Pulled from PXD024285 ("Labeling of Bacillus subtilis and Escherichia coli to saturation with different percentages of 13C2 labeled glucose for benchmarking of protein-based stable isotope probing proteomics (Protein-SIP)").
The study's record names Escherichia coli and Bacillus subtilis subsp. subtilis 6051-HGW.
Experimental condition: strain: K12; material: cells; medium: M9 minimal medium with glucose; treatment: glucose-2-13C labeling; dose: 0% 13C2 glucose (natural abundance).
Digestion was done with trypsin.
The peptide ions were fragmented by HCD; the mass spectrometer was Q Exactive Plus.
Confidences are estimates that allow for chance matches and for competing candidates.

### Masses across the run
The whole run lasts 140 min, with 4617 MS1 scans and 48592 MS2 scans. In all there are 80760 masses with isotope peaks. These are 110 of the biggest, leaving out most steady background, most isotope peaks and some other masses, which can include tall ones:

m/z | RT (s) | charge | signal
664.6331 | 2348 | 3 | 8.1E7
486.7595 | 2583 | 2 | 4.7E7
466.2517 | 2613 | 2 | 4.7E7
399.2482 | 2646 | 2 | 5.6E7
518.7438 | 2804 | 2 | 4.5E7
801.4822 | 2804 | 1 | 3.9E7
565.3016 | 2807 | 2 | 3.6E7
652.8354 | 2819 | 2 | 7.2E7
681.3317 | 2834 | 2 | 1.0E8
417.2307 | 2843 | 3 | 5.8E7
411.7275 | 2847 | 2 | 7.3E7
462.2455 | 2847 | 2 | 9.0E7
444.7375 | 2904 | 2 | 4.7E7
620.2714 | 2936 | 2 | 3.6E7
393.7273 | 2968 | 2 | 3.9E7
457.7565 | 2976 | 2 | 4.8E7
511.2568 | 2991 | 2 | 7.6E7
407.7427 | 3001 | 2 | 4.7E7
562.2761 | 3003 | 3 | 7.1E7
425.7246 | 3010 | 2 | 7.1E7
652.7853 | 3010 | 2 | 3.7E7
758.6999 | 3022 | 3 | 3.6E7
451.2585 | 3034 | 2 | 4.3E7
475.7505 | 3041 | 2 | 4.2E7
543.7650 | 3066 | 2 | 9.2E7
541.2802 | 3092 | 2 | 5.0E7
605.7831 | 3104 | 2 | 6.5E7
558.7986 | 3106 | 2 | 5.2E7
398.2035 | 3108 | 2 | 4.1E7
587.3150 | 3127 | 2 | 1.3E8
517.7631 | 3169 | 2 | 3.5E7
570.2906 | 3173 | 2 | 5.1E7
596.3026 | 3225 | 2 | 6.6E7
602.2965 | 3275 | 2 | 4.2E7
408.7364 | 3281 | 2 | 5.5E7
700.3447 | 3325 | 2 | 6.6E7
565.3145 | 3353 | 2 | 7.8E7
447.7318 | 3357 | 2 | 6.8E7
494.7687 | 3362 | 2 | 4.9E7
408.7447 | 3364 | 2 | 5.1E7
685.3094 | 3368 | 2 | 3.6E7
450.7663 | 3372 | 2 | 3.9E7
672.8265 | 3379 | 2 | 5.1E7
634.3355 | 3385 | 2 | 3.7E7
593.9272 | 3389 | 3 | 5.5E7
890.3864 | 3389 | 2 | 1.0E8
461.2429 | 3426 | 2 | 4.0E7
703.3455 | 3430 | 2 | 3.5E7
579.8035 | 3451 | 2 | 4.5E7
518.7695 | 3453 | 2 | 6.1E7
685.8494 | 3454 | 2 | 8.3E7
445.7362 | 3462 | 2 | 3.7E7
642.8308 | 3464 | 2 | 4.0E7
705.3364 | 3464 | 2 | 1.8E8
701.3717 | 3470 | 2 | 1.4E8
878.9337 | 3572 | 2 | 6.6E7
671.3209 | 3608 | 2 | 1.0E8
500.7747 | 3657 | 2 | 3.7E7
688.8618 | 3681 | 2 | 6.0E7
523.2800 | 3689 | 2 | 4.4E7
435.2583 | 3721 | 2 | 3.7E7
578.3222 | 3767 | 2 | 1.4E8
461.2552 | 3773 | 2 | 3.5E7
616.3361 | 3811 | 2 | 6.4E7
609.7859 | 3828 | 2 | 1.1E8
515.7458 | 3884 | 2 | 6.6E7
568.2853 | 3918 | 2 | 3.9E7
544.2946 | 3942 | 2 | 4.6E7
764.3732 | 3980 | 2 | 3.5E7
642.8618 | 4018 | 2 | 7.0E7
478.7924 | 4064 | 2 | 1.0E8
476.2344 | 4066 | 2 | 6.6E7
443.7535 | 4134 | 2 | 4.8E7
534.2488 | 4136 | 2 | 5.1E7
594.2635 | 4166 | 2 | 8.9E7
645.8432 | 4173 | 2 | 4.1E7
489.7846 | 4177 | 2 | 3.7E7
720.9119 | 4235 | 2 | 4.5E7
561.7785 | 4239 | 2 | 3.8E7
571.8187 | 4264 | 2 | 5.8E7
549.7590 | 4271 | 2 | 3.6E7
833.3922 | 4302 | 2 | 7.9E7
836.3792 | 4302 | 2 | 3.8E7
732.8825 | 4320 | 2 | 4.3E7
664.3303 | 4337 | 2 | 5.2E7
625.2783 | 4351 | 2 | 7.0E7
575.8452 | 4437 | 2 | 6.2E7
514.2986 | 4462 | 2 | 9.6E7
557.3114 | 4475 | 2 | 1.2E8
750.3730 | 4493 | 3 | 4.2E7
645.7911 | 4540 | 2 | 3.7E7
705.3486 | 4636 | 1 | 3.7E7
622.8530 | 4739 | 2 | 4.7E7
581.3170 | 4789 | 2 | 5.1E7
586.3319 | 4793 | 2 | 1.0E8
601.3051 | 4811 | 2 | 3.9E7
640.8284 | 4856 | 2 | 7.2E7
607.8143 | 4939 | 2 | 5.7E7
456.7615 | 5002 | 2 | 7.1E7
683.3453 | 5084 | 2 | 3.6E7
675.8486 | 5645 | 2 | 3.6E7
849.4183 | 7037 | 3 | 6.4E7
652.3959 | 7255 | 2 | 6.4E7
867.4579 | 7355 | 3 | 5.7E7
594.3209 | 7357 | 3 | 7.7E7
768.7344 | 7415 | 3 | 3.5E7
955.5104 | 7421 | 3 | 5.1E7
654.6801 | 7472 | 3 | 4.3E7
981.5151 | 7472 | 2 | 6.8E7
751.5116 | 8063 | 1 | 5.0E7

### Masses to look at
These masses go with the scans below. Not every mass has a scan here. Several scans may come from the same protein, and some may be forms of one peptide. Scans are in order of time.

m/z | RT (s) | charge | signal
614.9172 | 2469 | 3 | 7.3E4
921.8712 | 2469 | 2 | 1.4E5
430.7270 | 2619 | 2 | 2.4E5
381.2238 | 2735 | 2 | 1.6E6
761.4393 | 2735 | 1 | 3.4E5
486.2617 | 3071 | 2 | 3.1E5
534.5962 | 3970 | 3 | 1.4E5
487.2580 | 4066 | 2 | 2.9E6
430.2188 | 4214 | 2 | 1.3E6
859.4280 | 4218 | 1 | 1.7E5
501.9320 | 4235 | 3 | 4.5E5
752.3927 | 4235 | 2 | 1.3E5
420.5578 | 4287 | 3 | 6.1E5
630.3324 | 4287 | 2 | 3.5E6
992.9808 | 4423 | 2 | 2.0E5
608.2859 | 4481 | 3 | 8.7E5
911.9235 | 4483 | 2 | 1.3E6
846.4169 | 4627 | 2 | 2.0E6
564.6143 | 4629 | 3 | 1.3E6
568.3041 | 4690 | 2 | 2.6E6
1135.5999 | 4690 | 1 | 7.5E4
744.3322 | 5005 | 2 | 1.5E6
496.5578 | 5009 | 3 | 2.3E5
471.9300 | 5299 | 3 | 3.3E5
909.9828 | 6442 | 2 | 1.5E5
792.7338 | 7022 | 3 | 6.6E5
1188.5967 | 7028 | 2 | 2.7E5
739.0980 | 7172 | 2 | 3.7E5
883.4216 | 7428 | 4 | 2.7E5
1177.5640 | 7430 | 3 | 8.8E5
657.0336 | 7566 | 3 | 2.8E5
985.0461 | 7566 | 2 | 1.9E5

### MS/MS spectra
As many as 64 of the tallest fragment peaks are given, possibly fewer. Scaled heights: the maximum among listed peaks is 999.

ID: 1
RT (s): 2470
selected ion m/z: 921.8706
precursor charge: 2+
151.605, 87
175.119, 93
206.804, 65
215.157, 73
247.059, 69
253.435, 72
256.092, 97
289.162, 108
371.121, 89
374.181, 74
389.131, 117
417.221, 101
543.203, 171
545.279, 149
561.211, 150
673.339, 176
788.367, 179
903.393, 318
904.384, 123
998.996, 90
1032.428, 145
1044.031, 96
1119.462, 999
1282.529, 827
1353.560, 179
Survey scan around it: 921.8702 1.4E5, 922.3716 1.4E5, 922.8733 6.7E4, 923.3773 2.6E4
Peaks accounted for: 1119.462 y(9) | 1282.529 y(10) | 903.393 y(7) | 788.367 y(6) | 1353.560 y(11) | 673.339 y(5) | 543.203 b(6)-H2O | 561.211 b(6) | 545.279 y(4) | 1032.428 y(8) | 389.131 b(4) | 289.162 y(2) | 417.221 y(3) | 256.092 b(3)-H2O | 175.119 y(1) | 371.121 b(4)-H2O
Leading candidate: GSEDTAYSEDDQQQNR
Conf.: near certain, 99%
Protein: tRNA 5-methylaminomethyl-2-thiouridine biosynthesis bifunctional protein MnmC (mnmC, P77182)

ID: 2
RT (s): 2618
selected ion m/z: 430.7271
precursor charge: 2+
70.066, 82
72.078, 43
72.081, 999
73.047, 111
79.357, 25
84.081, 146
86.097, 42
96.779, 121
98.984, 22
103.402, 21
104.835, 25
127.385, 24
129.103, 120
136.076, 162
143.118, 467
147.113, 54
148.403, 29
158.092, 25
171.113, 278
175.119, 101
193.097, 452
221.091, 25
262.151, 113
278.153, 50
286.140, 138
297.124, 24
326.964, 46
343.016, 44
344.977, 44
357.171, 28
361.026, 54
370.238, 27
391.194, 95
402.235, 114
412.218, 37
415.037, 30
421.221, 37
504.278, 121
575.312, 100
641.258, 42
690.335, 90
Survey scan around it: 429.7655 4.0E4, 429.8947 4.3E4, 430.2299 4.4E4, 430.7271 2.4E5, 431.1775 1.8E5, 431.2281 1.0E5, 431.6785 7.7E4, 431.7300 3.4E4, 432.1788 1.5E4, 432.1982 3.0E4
Peaks accounted for: 72.081 imm. V | 143.118 a(2) | 171.113 b(2) | 286.140 b(3) | 504.278 y(4) | 262.151 y(2) | 175.119 y(1) | 575.312 y(5) | 391.194 y(3) | 690.335 y(6) | 86.097 imm. L/I | 158.092 y(1)-NH3
Leading candidate: VADAIESR
Conf.: near certain, 99%
Protein: Broad specificity amino-acid racemase YgeA (ygeA, P03813)

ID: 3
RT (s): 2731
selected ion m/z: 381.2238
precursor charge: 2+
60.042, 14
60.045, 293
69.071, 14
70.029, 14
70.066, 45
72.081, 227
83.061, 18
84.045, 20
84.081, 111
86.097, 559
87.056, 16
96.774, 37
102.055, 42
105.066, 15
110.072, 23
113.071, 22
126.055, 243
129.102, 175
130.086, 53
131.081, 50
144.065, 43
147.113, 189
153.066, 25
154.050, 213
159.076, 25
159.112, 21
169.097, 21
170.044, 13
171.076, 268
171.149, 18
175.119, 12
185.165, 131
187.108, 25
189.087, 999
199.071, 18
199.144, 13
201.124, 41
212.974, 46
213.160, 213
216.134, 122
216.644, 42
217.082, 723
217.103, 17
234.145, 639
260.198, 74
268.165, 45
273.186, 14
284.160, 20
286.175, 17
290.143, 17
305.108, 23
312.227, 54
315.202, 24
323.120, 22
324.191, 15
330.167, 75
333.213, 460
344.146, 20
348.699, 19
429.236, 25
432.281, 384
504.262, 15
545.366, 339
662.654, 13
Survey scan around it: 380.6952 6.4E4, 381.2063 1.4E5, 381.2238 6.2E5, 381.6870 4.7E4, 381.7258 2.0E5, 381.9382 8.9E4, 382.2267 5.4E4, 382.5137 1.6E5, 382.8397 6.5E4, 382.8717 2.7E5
Peaks accounted for: 189.087 a(2) | 217.082 b(2) | 234.145 y(2) | 86.097 imm. L/I | 333.213 y(3) | 432.281 y(4) | 545.366 y(5) | 60.045 a(1) | 72.081 imm. V | 213.160 internal IV | 147.113 y(1) | 129.102 y(1)-H2O | 185.165 internal IV-CO | 216.134 y(2)-H2O | 84.081 imm. K-NH3 | 330.167 b(3) | 312.227 internal IVV | 130.086 y(1)-NH3 | 268.165 internal VVS-H2O | 102.055 imm. E | 216.644 y(4)^2 | 187.108 internal VS | 429.236 b(4) | 315.202 y(3)-H2O | 159.112 internal VS-CO | 169.097 internal VS-H2O | 84.045 imm. E-H2O | 171.149 internal VV-CO | 199.071 b(2)-H2O | 286.175 internal VVS | 273.186 y(5)^2 | 199.144 internal VV
Leading candidate: SEIVVSK
Conf.: near certain, 99%
Protein: Lysine-sensitive aspartokinase 3 (lysC, P08660)

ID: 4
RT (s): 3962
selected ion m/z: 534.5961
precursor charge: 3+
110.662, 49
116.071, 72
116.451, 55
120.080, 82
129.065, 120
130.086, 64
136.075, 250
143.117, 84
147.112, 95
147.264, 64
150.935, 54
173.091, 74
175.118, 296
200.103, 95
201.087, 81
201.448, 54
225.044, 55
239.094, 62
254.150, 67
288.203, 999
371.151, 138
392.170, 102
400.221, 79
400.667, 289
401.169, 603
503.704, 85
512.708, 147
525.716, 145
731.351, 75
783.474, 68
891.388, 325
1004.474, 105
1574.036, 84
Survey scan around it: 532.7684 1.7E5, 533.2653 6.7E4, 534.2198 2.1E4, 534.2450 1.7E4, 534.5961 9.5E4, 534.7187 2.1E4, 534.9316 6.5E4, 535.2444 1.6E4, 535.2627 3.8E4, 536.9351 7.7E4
Peaks accounted for: 891.388 y(7) | 129.065 b(2) | 1004.474 y(8) | 200.103 b(3) | 147.112 y(1) | 731.351 y(6) | 130.086 y(1)-NH3
Leading candidate: AGAEGIVLC[Carbamidomethyl]TNTMHK
Conf.: very likely, 90%
Protein: Broad specificity amino-acid racemase YgeA (ygeA, P03813)

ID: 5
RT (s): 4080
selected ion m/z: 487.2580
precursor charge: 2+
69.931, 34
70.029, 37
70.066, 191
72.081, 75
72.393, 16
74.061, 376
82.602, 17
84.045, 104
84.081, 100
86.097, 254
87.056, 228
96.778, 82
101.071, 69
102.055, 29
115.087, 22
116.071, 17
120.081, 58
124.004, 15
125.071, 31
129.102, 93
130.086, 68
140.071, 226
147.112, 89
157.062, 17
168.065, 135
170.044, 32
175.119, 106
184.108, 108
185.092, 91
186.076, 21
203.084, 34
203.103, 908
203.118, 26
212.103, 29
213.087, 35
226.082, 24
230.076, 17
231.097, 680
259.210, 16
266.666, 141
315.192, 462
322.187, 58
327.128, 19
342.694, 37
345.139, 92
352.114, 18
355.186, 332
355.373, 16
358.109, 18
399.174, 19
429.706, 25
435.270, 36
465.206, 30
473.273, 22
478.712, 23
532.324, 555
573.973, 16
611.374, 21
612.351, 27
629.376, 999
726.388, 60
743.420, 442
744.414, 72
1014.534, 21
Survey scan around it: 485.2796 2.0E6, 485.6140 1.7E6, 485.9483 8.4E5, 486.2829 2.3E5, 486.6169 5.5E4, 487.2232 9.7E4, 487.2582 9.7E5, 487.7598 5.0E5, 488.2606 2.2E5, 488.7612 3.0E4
Peaks accounted for: 629.376 y(5) | 203.103 a(2) | 231.097 b(2) | 532.324 y(4) | 315.192 y(5)^2 | 743.420 y(6) | 74.061 a(1) | 86.097 imm. L/I | 87.056 imm. N | 70.066 imm. P | 266.666 y(4)^2 | 184.108 internal NP-CO | 175.119 y(1) | 84.045 imm. E-H2O | 345.139 b(3) | 726.388 y(6)-NH3 | 120.081 imm. F | 322.187 y(2) | 435.270 y(3) | 213.087 b(2)-H2O | 212.103 internal NP | 102.055 imm. E | 612.351 y(5)-NH3 | 327.128 b(3)-H2O
Leading candidate: TENPPLFR
Conf.: near certain, 99%
Protein: Lysine-sensitive aspartokinase 3 (lysC, P08660)

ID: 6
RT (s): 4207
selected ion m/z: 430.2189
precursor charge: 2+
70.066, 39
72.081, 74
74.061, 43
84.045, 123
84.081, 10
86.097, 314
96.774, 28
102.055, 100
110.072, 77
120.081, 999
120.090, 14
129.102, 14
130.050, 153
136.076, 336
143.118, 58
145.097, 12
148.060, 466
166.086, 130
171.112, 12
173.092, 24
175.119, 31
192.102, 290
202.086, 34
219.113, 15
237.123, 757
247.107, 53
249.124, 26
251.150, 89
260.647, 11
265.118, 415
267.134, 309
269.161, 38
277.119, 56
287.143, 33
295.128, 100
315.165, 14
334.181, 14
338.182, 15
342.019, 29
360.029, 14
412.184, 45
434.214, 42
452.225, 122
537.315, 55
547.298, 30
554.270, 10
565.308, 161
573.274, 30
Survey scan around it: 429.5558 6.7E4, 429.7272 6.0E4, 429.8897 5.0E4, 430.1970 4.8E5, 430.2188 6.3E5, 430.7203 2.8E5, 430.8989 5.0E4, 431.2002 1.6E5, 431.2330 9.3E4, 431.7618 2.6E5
Peaks accounted for: 120.081 imm. F | 148.060 y(1) | 86.097 imm. L/I | 565.308 b(5) | 130.050 y(1)-H2O | 84.045 imm. E-H2O | 452.225 b(4) | 295.128 y(2) | 102.055 imm. E | 251.150 b(2) | 110.072 imm. H | 277.119 y(2)-H2O | 537.315 a(5) | 434.214 b(4)-H2O | 547.298 b(5)-H2O | 338.182 b(3) | 315.165 internal SNL
Leading candidate: LHSNLFE
Conf.: near certain, 99%
Protein: Lysine-sensitive aspartokinase 3 (lysC, P08660)

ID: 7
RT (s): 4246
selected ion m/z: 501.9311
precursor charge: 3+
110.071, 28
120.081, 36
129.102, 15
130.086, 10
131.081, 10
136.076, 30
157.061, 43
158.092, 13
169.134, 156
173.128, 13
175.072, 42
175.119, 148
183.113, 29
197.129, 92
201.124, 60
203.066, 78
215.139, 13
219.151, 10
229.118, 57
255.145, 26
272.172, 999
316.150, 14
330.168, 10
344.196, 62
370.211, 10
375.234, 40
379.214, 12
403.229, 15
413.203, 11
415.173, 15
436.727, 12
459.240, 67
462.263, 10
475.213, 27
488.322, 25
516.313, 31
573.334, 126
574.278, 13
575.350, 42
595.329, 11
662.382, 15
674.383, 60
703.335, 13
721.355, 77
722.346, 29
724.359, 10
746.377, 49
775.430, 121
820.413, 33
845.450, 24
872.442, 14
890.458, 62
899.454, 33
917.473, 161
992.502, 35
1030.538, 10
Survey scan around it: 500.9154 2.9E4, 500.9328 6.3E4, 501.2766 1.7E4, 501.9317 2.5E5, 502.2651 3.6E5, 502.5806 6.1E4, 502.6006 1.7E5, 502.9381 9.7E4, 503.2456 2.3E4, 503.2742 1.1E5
Peaks accounted for: 272.172 y(2) | 169.134 internal PV-CO | 175.119 y(1) | 197.129 internal PV | 203.066 b(2) | 344.196 internal PVF | 746.377 y(7) | 175.072 a(2) | 120.081 imm. F | 255.145 y(2)-NH3 | 845.450 y(8) | 316.150 b(3) | 158.092 y(1)-NH3 | 413.203 b(4)
Leading candidate: SDIPVFVGSSKDPR
Conf.: near certain, 99%
Protein: Lysine-sensitive aspartokinase 3 (lysC, P08660)
Likely interfering peptide: LDTTGLIDR (2+), giving 229.118 b(2) | 330.168 b(3) | 403.229 y(3) | 516.313 y(4) | 573.334 y(5) | 674.383 y(6) | 775.430 y(7) | 890.458 y(8)

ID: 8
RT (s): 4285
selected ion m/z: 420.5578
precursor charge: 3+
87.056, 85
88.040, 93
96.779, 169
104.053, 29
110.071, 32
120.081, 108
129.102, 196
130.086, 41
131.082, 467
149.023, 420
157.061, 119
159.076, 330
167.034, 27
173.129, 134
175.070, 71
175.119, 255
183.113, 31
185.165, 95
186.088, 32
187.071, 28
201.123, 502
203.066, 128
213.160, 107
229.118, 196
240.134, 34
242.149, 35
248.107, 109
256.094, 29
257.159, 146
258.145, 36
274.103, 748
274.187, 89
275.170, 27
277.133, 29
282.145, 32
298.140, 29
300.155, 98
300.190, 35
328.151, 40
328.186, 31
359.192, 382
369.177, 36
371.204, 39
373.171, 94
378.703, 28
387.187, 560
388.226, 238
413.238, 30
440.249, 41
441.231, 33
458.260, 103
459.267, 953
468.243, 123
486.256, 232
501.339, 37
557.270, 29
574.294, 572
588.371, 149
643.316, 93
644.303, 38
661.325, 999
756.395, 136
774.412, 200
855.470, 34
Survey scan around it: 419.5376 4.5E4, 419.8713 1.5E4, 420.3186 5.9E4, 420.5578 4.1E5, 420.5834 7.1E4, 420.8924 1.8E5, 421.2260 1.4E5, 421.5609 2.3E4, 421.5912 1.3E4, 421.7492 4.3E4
Peaks accounted for: 661.325 y(6) | 459.267 y(4) | 274.103 b(3) | 574.294 y(5) | 387.187 b(4) | 201.123 internal LS | 131.082 a(2) | 359.192 a(4) | 159.076 b(2) | 175.119 y(1) | 388.226 y(3) | 486.256 b(5) | 774.412 y(7) | 229.118 internal DI | 257.159 y(2)-NH3 | 756.395 y(7)-H2O | 173.129 internal LS-CO | 203.066 internal SD | 468.243 b(5)-H2O | 213.160 internal IV | 458.260 a(5) | 300.155 internal ADI | 185.165 internal IV-CO | 643.316 y(6)-H2O | 88.040 imm. D | 274.187 y(2) | 87.056 imm. N | 175.070 internal SD-CO | 371.204 y(3)-NH3 | 644.303 y(6)-NH3 | 369.177 b(4)-H2O | 300.190 internal VLS | 855.470 y(8)-H2O | 186.088 internal AN | 183.113 internal LS-H2O | 328.186 internal DIV | 557.270 y(5)-NH3 | 256.094 b(3)-H2O | 378.703 y(7)-H2O^2 | 187.071 internal AD
Leading candidate: SADIVLSDANVR
Conf.: near certain, 99%
Protein: Lysine-sensitive aspartokinase 3 (lysC, P08660)

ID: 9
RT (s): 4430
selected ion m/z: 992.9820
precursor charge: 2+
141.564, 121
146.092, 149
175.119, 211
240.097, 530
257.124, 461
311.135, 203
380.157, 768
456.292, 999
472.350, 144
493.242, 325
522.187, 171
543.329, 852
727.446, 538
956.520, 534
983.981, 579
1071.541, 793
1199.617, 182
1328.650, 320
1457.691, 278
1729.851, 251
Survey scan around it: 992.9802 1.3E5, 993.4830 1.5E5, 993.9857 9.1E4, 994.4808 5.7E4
Peaks accounted for: none made
Leading candidate: no confident match

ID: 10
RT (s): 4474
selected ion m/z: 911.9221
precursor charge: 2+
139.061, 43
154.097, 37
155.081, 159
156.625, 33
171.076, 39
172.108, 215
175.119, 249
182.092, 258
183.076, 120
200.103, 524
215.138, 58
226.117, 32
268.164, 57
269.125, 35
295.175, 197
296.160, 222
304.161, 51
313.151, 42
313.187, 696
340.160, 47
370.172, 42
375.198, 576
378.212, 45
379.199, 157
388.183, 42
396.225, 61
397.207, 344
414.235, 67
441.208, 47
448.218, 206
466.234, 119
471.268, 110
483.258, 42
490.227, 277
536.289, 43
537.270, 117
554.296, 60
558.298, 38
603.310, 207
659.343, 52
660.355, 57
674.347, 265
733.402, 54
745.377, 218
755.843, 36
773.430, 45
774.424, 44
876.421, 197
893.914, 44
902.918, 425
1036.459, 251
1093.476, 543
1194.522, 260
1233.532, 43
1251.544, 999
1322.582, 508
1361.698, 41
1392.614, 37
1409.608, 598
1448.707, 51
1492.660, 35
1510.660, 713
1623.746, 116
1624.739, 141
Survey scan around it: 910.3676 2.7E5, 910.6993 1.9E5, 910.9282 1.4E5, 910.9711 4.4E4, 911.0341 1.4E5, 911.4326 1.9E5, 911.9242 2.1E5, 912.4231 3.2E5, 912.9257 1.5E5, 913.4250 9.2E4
Peaks accounted for: 1251.544 y(12) | 1510.660 y(15) | 313.187 b(3) | 1409.608 y(14) | 375.198 y(3) | 1093.476 y(10) | 200.103 b(2) | 1322.582 y(13) | 902.918 p-H2O^2 | 397.207 b(4)-NH3 | 490.227 y(4) | 674.347 y(6) | 1194.522 y(11) | 182.092 b(2)-H2O | 1036.459 y(9) | 175.119 y(1) | 296.160 b(3)-NH3 | 745.377 y(7) | 172.108 a(2) | 603.310 y(5) | 876.421 y(8) | 295.175 b(3)-H2O | 1624.739 y(16) isotope | 183.076 b(2)-NH3 | 1623.746 y(16) | 414.235 b(4) | 396.225 b(4)-H2O | 554.296 b(6)-H2O | 215.138 internal IT | 304.161 y(2) | 1233.532 y(12)-H2O | 483.258 b(5)-H2O | 1492.660 y(15)-H2O
Leading candidate: QAITSAGTGC[Carbamidomethyl]MAALDAER
Conf.: near certain, 99%
Protein: Thioredoxin reductase (trxB, P0A9P5)

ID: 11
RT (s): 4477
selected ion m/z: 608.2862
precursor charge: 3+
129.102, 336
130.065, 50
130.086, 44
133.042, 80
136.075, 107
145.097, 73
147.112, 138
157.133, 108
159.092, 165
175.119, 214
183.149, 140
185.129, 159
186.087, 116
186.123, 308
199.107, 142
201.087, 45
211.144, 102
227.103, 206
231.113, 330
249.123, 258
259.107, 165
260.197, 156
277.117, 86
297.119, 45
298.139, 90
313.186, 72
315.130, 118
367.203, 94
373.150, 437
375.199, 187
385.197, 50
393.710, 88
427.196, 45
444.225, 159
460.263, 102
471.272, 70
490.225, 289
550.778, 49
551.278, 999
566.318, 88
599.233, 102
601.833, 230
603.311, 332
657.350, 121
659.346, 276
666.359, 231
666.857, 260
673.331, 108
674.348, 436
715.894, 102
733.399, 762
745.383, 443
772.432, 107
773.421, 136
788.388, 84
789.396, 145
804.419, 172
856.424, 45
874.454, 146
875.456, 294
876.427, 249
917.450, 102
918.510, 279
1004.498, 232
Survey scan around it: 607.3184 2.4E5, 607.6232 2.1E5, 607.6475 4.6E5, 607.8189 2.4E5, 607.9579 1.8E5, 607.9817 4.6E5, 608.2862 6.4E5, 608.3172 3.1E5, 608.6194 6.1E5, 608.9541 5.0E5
The same neutral mass as scan 10, in a different charge state and at about the same time. The peaks in common include scan 10's b(3), y(1), y(3), y(4), y(5), y(6), y(7) and y(8).
Peaks accounted for: 745.383 y(7) | 674.348 y(6) | 603.311 y(5) | 490.225 y(4) | 876.427 y(8) | 175.119 y(1) | 375.199 y(3) | 133.042 imm. C(cam) | 313.186 b(3)
Leading candidate: QAITSAGTGC[Carbamidomethyl]MAALDAER
Conf.: very likely, 90%
Protein: Thioredoxin reductase (trxB, P0A9P5)

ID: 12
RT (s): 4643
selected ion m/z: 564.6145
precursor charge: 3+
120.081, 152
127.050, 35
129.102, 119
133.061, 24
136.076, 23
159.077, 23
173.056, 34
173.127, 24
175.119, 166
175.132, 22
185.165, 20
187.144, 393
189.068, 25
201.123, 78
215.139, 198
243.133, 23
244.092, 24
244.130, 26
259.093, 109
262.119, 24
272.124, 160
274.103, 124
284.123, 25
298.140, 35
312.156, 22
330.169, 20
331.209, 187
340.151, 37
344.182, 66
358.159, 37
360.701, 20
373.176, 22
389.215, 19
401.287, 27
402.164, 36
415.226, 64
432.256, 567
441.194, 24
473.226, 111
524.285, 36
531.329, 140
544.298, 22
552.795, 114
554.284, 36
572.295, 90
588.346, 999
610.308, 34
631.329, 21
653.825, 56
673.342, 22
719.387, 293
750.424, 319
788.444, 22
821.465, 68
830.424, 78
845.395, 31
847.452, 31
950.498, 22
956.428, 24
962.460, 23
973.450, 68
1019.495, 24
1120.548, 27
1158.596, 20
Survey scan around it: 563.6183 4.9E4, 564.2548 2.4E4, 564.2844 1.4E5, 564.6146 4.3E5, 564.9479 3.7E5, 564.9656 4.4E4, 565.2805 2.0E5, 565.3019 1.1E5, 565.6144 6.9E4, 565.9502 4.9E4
Peaks accounted for: 588.346 y(6) | 432.256 y(4) | 187.144 a(2) | 719.387 y(7) | 215.139 b(2) | 331.209 y(3) | 175.119 y(1) | 531.329 y(5) | 274.103 internal TGD | 473.226 b(4) | 259.093 internal EE | 572.295 b(5) | 201.123 internal VT | 830.424 y(8)-NH3 | 973.450 b(9) | 344.182 b(3) | 415.226 y(4)-NH3 | 358.159 internal EEV | 340.151 internal EEV-H2O | 554.284 b(5)-H2O | 402.164 internal TGDQ | 610.308 y(12)^2 | 173.056 internal GD | 845.395 b(8) | 847.452 y(8) | 1120.548 y(11) | 189.068 internal MG | 173.127 internal VT-CO | 956.428 b(9)-NH3 | 244.092 internal DQ | 1019.495 y(10) | 243.133 internal LE | 159.077 internal TG | 673.342 b(6) | 544.298 a(5)
Leading candidate: TLEEVTGDQMGVTGVR
Conf.: near certain, 99%
Protein: Thioredoxin reductase (trxB, P0A9P5)

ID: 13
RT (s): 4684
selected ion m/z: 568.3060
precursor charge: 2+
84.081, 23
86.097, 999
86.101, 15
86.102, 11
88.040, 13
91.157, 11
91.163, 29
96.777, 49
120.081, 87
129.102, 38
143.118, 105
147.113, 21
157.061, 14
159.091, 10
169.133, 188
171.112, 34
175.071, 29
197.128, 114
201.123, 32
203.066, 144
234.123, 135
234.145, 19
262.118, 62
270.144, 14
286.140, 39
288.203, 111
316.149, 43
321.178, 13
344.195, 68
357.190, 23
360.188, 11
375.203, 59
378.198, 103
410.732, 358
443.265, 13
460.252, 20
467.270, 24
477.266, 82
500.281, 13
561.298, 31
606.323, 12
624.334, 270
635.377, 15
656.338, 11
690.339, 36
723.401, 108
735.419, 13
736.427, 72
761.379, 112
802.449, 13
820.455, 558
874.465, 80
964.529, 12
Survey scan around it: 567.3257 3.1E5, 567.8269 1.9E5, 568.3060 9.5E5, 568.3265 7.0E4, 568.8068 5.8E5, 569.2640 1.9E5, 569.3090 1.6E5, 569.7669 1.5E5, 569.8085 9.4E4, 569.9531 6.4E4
Against scan 7, the neutral mass is about 368.17 Da lighter. Recurring here: scan 7's b(2) and b(3). Moved by the same mass: scan 7's y(7) to 378.198 (y(4) here), y(8) to 477.266 (y(5) here).
Peaks accounted for: 86.097 imm. L/I | 820.455 y(8) | 410.732 y(8)^2 | 624.334 y(6) | 169.133 internal PV-CO | 203.066 b(2) | 197.128 internal PV | 723.401 y(7) | 378.198 y(4) | 120.081 imm. F | 477.266 y(5) | 344.195 internal PVF | 316.149 b(3) | 129.102 y(1)-H2O | 175.071 a(2) | 467.270 y(9)^2 | 84.081 imm. K-NH3 | 147.113 y(1) | 234.145 y(2) | 321.178 y(3) | 443.265 internal PVFV | 88.040 imm. D | 802.449 y(8)-H2O | 606.323 y(6)-H2O | 360.188 y(4)-H2O
Leading candidate: SDIPVFVGSSK
Conf.: near certain, 99%
Protein: Lysine-sensitive aspartokinase 3 (lysC, P08660)
Likely interfering peptide: NFLAETGDIR (2+), giving 262.118 b(2) | 288.203 y(2) | 375.203 b(3) | 460.252 y(4) | 561.298 y(5) | 690.339 y(6) | 761.379 y(7) | 874.465 y(8)

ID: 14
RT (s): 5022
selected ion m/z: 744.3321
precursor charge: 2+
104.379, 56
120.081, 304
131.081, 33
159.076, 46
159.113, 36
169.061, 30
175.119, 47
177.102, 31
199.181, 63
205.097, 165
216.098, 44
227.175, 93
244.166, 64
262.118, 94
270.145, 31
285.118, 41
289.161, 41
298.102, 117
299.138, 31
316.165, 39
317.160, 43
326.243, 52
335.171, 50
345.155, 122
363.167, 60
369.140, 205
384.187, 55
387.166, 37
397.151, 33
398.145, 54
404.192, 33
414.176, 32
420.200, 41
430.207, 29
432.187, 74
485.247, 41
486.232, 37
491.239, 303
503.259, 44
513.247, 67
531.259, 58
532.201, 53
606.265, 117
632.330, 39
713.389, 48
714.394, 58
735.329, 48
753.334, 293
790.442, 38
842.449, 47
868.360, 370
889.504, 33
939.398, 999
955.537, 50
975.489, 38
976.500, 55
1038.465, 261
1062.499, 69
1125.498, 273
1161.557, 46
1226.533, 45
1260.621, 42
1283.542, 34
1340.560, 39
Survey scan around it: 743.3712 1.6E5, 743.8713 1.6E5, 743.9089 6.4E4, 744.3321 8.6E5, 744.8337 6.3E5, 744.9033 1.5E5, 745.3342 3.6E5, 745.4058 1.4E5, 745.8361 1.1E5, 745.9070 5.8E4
Peaks accounted for: 939.398 y(8) | 868.360 y(7) | 120.081 imm. F | 491.239 y(4) | 753.334 y(6) | 1125.498 y(10) | 1038.465 y(9) | 205.097 b(2) | 345.155 b(4)-H2O | 606.265 y(5) | 262.118 b(3) | 432.187 b(5)-H2O | 363.167 b(4) | 531.259 b(6)-H2O | 335.171 a(4) | 735.329 b(8) | 175.119 y(1) | 159.076 internal GT | 216.098 internal GGT | 420.200 y(3) | 289.161 y(2) | 131.081 internal GT-CO | 177.102 a(2)
Leading candidate: FGGTSVADFDAMNR
Conf.: near certain, 99%
Protein: Lysine-sensitive aspartokinase 3 (lysC, P08660)

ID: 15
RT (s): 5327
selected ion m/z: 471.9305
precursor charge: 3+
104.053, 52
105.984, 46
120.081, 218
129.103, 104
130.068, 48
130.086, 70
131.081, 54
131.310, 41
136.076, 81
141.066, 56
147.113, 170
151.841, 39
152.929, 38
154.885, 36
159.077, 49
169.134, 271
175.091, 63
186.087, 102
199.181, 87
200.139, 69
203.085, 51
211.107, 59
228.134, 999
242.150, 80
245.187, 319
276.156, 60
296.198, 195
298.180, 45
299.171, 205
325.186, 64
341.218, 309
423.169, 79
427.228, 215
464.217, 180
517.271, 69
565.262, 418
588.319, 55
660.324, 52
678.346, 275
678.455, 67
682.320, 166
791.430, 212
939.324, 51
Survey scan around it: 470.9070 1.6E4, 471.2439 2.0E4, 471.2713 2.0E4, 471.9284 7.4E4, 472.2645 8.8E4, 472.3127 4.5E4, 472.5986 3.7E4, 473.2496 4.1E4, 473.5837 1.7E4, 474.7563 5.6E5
Peaks accounted for: 565.262 y(5) | 678.346 y(6) | 427.228 b(4) | 791.430 y(7) | 299.171 b(3) | 464.217 y(4) | 147.113 y(1) | 129.103 y(1)-H2O | 186.087 b(2) | 130.086 y(1)-NH3 | 325.186 internal QPV | 276.156 y(2) | 104.053 imm. M | 130.068 y(2)-NH3^2
Leading candidate: ANLQPVLITGMEK
Conf.: near certain, 99%
Protein: Thioredoxin reductase (trxB, P0A9P5)

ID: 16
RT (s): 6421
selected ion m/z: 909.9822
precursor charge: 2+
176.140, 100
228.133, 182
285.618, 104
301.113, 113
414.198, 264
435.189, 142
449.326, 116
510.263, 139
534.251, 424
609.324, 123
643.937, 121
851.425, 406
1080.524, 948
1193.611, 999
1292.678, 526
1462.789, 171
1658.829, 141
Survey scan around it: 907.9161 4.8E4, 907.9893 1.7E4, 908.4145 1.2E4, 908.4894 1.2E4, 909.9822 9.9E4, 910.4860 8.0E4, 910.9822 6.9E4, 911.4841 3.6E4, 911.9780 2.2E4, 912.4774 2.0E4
Peaks accounted for: 1193.611 y(11) | 1080.524 y(10) | 1292.678 y(12) | 534.251 y(5) | 851.425 y(8) | 414.198 b(4) | 228.133 b(2) | 1462.789 y(14) | 609.324 b(6)-NH3 | 301.113 internal NEG
Leading candidate: LNEGLVITQGFIGSENK
Conf.: near certain, 99%
Protein: Lysine-sensitive aspartokinase 3 (lysC, P08660)

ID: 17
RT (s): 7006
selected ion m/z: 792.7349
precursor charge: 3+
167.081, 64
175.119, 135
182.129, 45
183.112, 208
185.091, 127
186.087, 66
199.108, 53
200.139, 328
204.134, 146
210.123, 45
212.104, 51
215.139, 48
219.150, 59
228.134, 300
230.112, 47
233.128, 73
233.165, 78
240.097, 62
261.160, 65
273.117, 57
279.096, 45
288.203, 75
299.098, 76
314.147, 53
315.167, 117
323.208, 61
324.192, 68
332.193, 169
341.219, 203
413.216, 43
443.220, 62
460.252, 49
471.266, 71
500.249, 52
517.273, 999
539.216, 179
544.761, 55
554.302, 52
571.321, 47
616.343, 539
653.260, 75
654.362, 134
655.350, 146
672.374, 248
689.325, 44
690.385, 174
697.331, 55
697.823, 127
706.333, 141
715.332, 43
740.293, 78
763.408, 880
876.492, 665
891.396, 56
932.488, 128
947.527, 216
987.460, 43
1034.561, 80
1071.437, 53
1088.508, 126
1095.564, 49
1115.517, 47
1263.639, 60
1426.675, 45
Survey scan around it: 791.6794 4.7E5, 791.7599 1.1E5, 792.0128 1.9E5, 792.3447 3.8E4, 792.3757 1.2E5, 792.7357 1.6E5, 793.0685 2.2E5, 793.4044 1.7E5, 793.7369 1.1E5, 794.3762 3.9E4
Peaks accounted for: 517.273 y(5) | 763.408 y(7) | 876.492 y(8) | 616.343 y(6) | 200.139 a(2) | 228.134 b(2) | 672.374 b(6)-H2O | 947.527 y(9) | 341.219 b(3) | 539.216 internal PYYD | 690.385 b(6) | 332.193 y(3) | 204.134 y(2) | 932.488 b(8)-H2O | 315.167 y(3)-NH3 | 1034.561 y(10) | 233.165 internal LF-CO | 740.293 internal PYYDNS | 653.260 internal PYYDN | 471.266 b(4)-NH3 | 324.192 b(3)-NH3 | 186.087 internal GQ | 261.160 internal LF | 443.220 y(4)-NH3 | 323.208 b(3)-H2O | 1263.639 y(12) | 273.117 internal NSA | 199.108 internal TP | 314.147 internal GQQ | 500.249 y(5)-NH3 | 460.252 y(4) | 1095.564 b(9)-H2O | 571.321 b(5)-H2O | 279.096 internal YD | 210.123 b(2)-H2O | 413.216 internal VGQQ
Leading candidate: QVLFTTPYYDNSALFVGQQGK
Conf.: near certain, 99%
Protein: Putative ABC transporter arginine-binding protein 2 (artI, P30859)

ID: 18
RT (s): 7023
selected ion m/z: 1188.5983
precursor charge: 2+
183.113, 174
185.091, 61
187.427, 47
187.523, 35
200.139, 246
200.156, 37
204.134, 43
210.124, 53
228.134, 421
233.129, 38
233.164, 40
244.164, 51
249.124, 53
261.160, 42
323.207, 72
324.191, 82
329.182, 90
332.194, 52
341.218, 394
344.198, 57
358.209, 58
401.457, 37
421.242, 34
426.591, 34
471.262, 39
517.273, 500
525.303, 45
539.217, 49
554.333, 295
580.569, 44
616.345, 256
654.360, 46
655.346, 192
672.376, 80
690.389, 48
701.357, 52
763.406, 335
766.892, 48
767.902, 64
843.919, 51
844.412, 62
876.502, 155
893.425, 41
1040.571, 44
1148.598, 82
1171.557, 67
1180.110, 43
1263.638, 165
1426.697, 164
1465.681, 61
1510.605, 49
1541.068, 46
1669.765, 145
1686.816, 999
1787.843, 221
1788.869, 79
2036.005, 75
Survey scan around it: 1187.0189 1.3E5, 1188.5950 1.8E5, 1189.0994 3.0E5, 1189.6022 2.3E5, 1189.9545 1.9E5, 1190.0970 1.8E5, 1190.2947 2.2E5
Same neutral mass as scan 17, at another charge and at about the same time. Shared peaks include that scan's b(6), y(2), y(3), y(5), y(6), y(7), y(8) and y(12).
Peaks accounted for: 1686.816 y(15) | 517.273 y(5) | 228.134 b(2) | 341.218 b(3) | 763.406 y(7) | 616.345 y(6) | 200.139 a(2) | 1787.843 y(16) | 1263.638 y(12) | 1426.697 y(13) | 876.502 y(8) | 1669.765 y(15)-NH3 | 1148.598 y(11) | 324.191 b(3)-NH3 | 672.376 b(6)-H2O | 2036.005 y(18) | 323.207 b(3)-H2O | 249.124 internal FT | 210.124 b(2)-H2O | 332.194 y(3) | 843.919 y(15)^2 | 539.217 internal PYYD | 690.389 b(6) | 204.134 y(2) | 261.160 internal LF | 233.164 internal LF-CO | 471.262 b(4)-NH3
Leading candidate: QVLFTTPYYDNSALFVGQQGK
Conf.: near certain, 99%
Protein: Putative ABC transporter arginine-binding protein 2 (artI, P30859)

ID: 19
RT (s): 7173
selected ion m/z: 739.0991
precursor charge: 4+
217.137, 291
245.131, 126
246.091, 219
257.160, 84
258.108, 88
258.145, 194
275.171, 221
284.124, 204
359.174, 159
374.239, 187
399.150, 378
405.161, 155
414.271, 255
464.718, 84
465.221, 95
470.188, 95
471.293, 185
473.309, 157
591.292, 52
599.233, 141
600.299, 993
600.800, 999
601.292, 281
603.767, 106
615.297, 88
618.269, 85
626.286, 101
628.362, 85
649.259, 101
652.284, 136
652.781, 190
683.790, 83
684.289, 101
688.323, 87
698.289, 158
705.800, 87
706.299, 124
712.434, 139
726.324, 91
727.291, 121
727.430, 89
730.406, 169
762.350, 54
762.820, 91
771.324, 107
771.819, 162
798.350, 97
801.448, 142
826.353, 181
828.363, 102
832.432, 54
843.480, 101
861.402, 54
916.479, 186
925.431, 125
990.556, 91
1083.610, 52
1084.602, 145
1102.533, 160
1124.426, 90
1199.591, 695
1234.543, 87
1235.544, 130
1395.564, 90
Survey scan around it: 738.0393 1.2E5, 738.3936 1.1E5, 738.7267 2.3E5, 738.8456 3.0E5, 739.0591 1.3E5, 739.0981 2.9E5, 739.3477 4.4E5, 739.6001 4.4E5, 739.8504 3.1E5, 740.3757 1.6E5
Peaks accounted for: 600.800 y(11)^2 isotope | 600.299 y(11)^2 | 1199.591 y(11) | 399.150 internal PGED | 217.137 a(2) | 275.171 y(2) | 284.124 internal PGE | 258.145 y(2)-NH3 | 374.239 y(3) | 916.479 y(8) | 730.406 y(6) | 771.819 b(13)^2 isotope | 1102.533 y(10) | 473.309 y(4) | 405.161 b(3) | 801.448 y(7) | 599.233 internal PGEDAE | 1235.544 b(11) isotope | 245.131 b(2) | 771.324 b(13)^2 | 470.188 internal PGEDA | 1234.543 b(11) | 257.160 y(2)-H2O | 591.292 y(11)-H2O^2
Leading candidate: MIC[Carbamidomethyl]YGASSHNLC[Carbamidomethyl]FLVPGEDAEQVVQK with an M+1 precursor
Conf.: very likely, 90%
Protein: Lysine-sensitive aspartokinase 3 (lysC, P08660)

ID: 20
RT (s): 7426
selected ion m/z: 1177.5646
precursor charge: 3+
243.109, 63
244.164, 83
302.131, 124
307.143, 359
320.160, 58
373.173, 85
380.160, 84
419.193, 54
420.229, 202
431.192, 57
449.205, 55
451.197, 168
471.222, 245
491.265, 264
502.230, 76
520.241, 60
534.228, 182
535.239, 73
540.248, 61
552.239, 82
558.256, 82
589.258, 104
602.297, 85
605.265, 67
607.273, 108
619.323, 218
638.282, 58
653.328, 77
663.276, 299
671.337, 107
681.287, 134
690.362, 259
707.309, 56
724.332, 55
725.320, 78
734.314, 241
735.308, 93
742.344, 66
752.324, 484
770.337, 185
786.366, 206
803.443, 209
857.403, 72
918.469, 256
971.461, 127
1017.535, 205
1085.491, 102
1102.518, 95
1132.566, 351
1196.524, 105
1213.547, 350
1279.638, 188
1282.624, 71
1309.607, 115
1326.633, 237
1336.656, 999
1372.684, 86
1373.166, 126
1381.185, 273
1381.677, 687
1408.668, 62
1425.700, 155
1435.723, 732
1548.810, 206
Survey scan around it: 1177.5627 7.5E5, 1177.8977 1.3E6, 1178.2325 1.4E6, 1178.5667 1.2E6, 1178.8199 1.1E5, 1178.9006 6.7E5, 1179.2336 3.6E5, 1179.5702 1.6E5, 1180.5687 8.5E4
Peaks accounted for: 1336.656 y(12) | 1435.723 y(13) | 1381.677 y(25)^2 isotope | 752.324 b(7)-H2O | 307.143 y(2) | 1132.566 y(10) | 1381.185 y(25)^2 | 491.265 y(4) | 690.362 y(6) | 918.469 y(8) | 471.222 internal PPFE | 619.323 y(5) | 803.443 y(7) | 1548.810 y(14) | 1017.535 y(9) | 420.229 y(3) | 1279.638 y(11) | 770.337 b(7) | 607.273 b(6) | 671.337 internal PPFESI | 589.258 b(6)-H2O | 373.173 internal ATEA | 602.297 y(5)-NH3 | 558.256 internal PPFES | 502.230 b(5)-H2O | 742.344 a(7) | 243.109 internal NQ | 520.241 b(5) | 320.160 b(3) | 431.192 b(4)-H2O | 449.205 b(4) | 419.193 internal ASYP
Leading candidate: FATEASYPPFESIDANNQIVGFDVDLAQALC[Carbamidomethyl]K
Conf.: near certain, 99%
Protein: Putative ABC transporter arginine-binding protein 2 (artI, P30859)

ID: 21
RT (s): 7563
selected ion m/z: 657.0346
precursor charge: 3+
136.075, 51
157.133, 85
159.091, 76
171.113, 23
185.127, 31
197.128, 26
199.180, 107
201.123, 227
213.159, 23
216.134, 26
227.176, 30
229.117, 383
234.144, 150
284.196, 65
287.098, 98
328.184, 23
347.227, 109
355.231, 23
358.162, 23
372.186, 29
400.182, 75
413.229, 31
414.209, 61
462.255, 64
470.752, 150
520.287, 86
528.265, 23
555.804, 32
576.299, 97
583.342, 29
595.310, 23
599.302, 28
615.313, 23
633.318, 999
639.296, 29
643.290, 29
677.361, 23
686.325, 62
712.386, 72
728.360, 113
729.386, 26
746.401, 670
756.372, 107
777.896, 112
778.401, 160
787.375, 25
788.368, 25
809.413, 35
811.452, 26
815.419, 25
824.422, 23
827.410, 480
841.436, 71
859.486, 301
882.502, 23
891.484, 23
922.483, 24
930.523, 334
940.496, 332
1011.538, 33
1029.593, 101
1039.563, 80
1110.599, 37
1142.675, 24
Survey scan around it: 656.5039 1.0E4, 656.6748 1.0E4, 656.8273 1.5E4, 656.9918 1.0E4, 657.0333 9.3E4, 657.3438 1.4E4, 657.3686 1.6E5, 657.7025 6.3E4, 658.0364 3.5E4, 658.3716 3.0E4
Peaks accounted for: 633.318 y(6) | 746.401 y(7) | 827.410 b(8) | 229.117 b(2) | 930.523 y(9) | 940.496 b(9) | 859.486 y(8) | 201.123 a(2) | 234.144 y(2) | 347.227 y(3) | 199.180 internal LI-CO | 756.372 b(7) | 1029.593 y(10) | 287.098 internal GND | 576.299 y(5) | 157.133 internal LA-CO | 1039.563 b(10) | 400.182 internal IGND | 284.196 internal ALV | 462.255 y(4) | 1110.599 b(11) | 185.127 internal LA | 227.176 internal LI | 643.290 b(6) | 216.134 y(2)-H2O | 1142.675 y(11) | 922.483 b(9)-H2O | 328.184 b(3) | 355.231 internal GLAL | 358.162 internal EVE | 213.159 internal LV | 171.113 internal GL | 615.313 y(6)-H2O
Leading candidate: VEVEEGLALVALIGNDLSK
Conf.: near certain, 99%
Protein: Lysine-sensitive aspartokinase 3 (lysC, P08660)

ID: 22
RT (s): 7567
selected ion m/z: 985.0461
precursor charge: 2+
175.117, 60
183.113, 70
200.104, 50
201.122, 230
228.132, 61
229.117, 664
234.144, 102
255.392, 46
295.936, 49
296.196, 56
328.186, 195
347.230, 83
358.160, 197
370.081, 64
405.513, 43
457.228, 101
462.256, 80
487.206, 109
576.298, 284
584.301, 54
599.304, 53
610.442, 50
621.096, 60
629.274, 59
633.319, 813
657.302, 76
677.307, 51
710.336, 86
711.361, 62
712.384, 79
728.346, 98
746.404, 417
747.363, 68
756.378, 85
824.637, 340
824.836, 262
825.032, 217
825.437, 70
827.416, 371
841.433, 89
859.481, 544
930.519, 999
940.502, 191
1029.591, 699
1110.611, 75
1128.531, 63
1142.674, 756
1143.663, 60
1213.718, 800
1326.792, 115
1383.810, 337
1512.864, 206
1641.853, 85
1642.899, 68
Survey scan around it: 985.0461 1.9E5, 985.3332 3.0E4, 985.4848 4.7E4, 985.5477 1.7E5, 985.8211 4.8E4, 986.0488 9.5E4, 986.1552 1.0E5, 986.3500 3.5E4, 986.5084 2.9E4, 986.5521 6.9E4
The same neutral mass as scan 21, in a different charge state and at about the same time. The peaks in common include that scan's y(4), y(5), y(6), y(7), y(8), y(9), y(10) and y(11).
Peaks accounted for: 930.519 y(9) | 633.319 y(6) | 1213.718 y(12) | 1142.674 y(11) | 1029.591 y(10) | 229.117 b(2) | 859.481 y(8) | 746.404 y(7) | 827.416 b(8) | 1383.810 y(14) | 576.298 y(5) | 201.122 a(2) | 1512.864 y(15) | 358.160 internal EVE | 328.186 b(3) | 940.502 b(9) | 1326.792 y(13) | 487.206 internal EVEE | 234.144 y(2) | 457.228 b(4) | 756.378 b(7) | 347.230 y(3) | 462.256 y(4) | 1110.611 b(11)
Leading candidate: VEVEEGLALVALIGNDLSK
Conf.: near certain, 99%
Protein: Lysine-sensitive aspartokinase 3 (lysC, P08660)

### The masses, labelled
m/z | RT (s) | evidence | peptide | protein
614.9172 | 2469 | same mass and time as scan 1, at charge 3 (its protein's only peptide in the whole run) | GSEDTAYSEDDQQQNR | mnmC (rests on one peptide)
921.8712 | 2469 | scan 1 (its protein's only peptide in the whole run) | GSEDTAYSEDDQQQNR | mnmC (rests on one peptide)
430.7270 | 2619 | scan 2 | VADAIESR | ygeA
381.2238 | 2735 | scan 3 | SEIVVSK | lysC
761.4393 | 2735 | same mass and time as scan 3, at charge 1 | SEIVVSK | lysC
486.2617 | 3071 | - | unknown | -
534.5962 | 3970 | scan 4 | AGAEGIVLC[Carbamidomethyl]TNTMHK | ygeA
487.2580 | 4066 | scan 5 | TENPPLFR | lysC
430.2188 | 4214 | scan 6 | LHSNLFE | lysC
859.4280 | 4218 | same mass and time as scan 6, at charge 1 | LHSNLFE | lysC
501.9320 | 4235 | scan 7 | SDIPVFVGSSKDPR | lysC
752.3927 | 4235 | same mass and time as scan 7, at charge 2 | SDIPVFVGSSKDPR | lysC
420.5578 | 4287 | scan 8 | SADIVLSDANVR | lysC
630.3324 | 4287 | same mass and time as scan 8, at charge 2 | SADIVLSDANVR | lysC
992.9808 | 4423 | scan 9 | unknown | -
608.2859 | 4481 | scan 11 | QAITSAGTGC[Carbamidomethyl]MAALDAER | trxB
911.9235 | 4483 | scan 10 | QAITSAGTGC[Carbamidomethyl]MAALDAER | trxB
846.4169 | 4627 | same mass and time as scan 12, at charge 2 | TLEEVTGDQMGVTGVR | trxB
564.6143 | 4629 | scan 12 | TLEEVTGDQMGVTGVR | trxB
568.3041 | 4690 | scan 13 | SDIPVFVGSSK | lysC
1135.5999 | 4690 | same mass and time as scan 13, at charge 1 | SDIPVFVGSSK | lysC
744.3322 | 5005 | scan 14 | FGGTSVADFDAMNR | lysC
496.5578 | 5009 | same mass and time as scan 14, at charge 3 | FGGTSVADFDAMNR | lysC
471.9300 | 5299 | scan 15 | ANLQPVLITGMEK | trxB
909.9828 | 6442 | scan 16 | LNEGLVITQGFIGSENK | lysC
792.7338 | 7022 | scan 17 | QVLFTTPYYDNSALFVGQQGK | artI
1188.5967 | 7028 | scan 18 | QVLFTTPYYDNSALFVGQQGK | artI
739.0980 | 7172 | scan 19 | MIC[Carbamidomethyl]YGASSHNLC[Carbamidomethyl]FLVPGEDAEQVVQK with an M+1 precursor | lysC
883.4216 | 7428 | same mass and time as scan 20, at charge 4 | FATEASYPPFESIDANNQIVGFDVDLAQALC[Carbamidomethyl]K | artI
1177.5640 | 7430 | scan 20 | FATEASYPPFESIDANNQIVGFDVDLAQALC[Carbamidomethyl]K | artI
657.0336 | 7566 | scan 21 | VEVEEGLALVALIGNDLSK | lysC
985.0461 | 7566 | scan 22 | VEVEEGLALVALIGNDLSK | lysC

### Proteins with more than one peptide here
- Scans 2 and 4: 2 peptides of Broad specificity amino-acid racemase YgeA (ygeA, P03813). These scans cover residues 74-96 of its 230 residues.
- Scans 3, 5, 6, 7, 8, 13, 14, 16, 19, 21 and 22: 10 peptides of Lysine-sensitive aspartokinase 3 (lysC, P08660). These scans cover residues 2-34, 174-190, 270-283, 293-300, 380-398 and 417-449 of its 449 residues.
- Scans 10, 11, 12 and 15: 3 peptides of Thioredoxin reductase (trxB, P0A9P5). These scans cover residues 28-40, 207-222 and 295-312 of its 321 residues.
- Scans 17, 18 and 20: 2 peptides of Putative ABC transporter arginine-binding protein 2 (artI, P30859). These scans cover residues 25-56 and 97-117 of its 243 residues.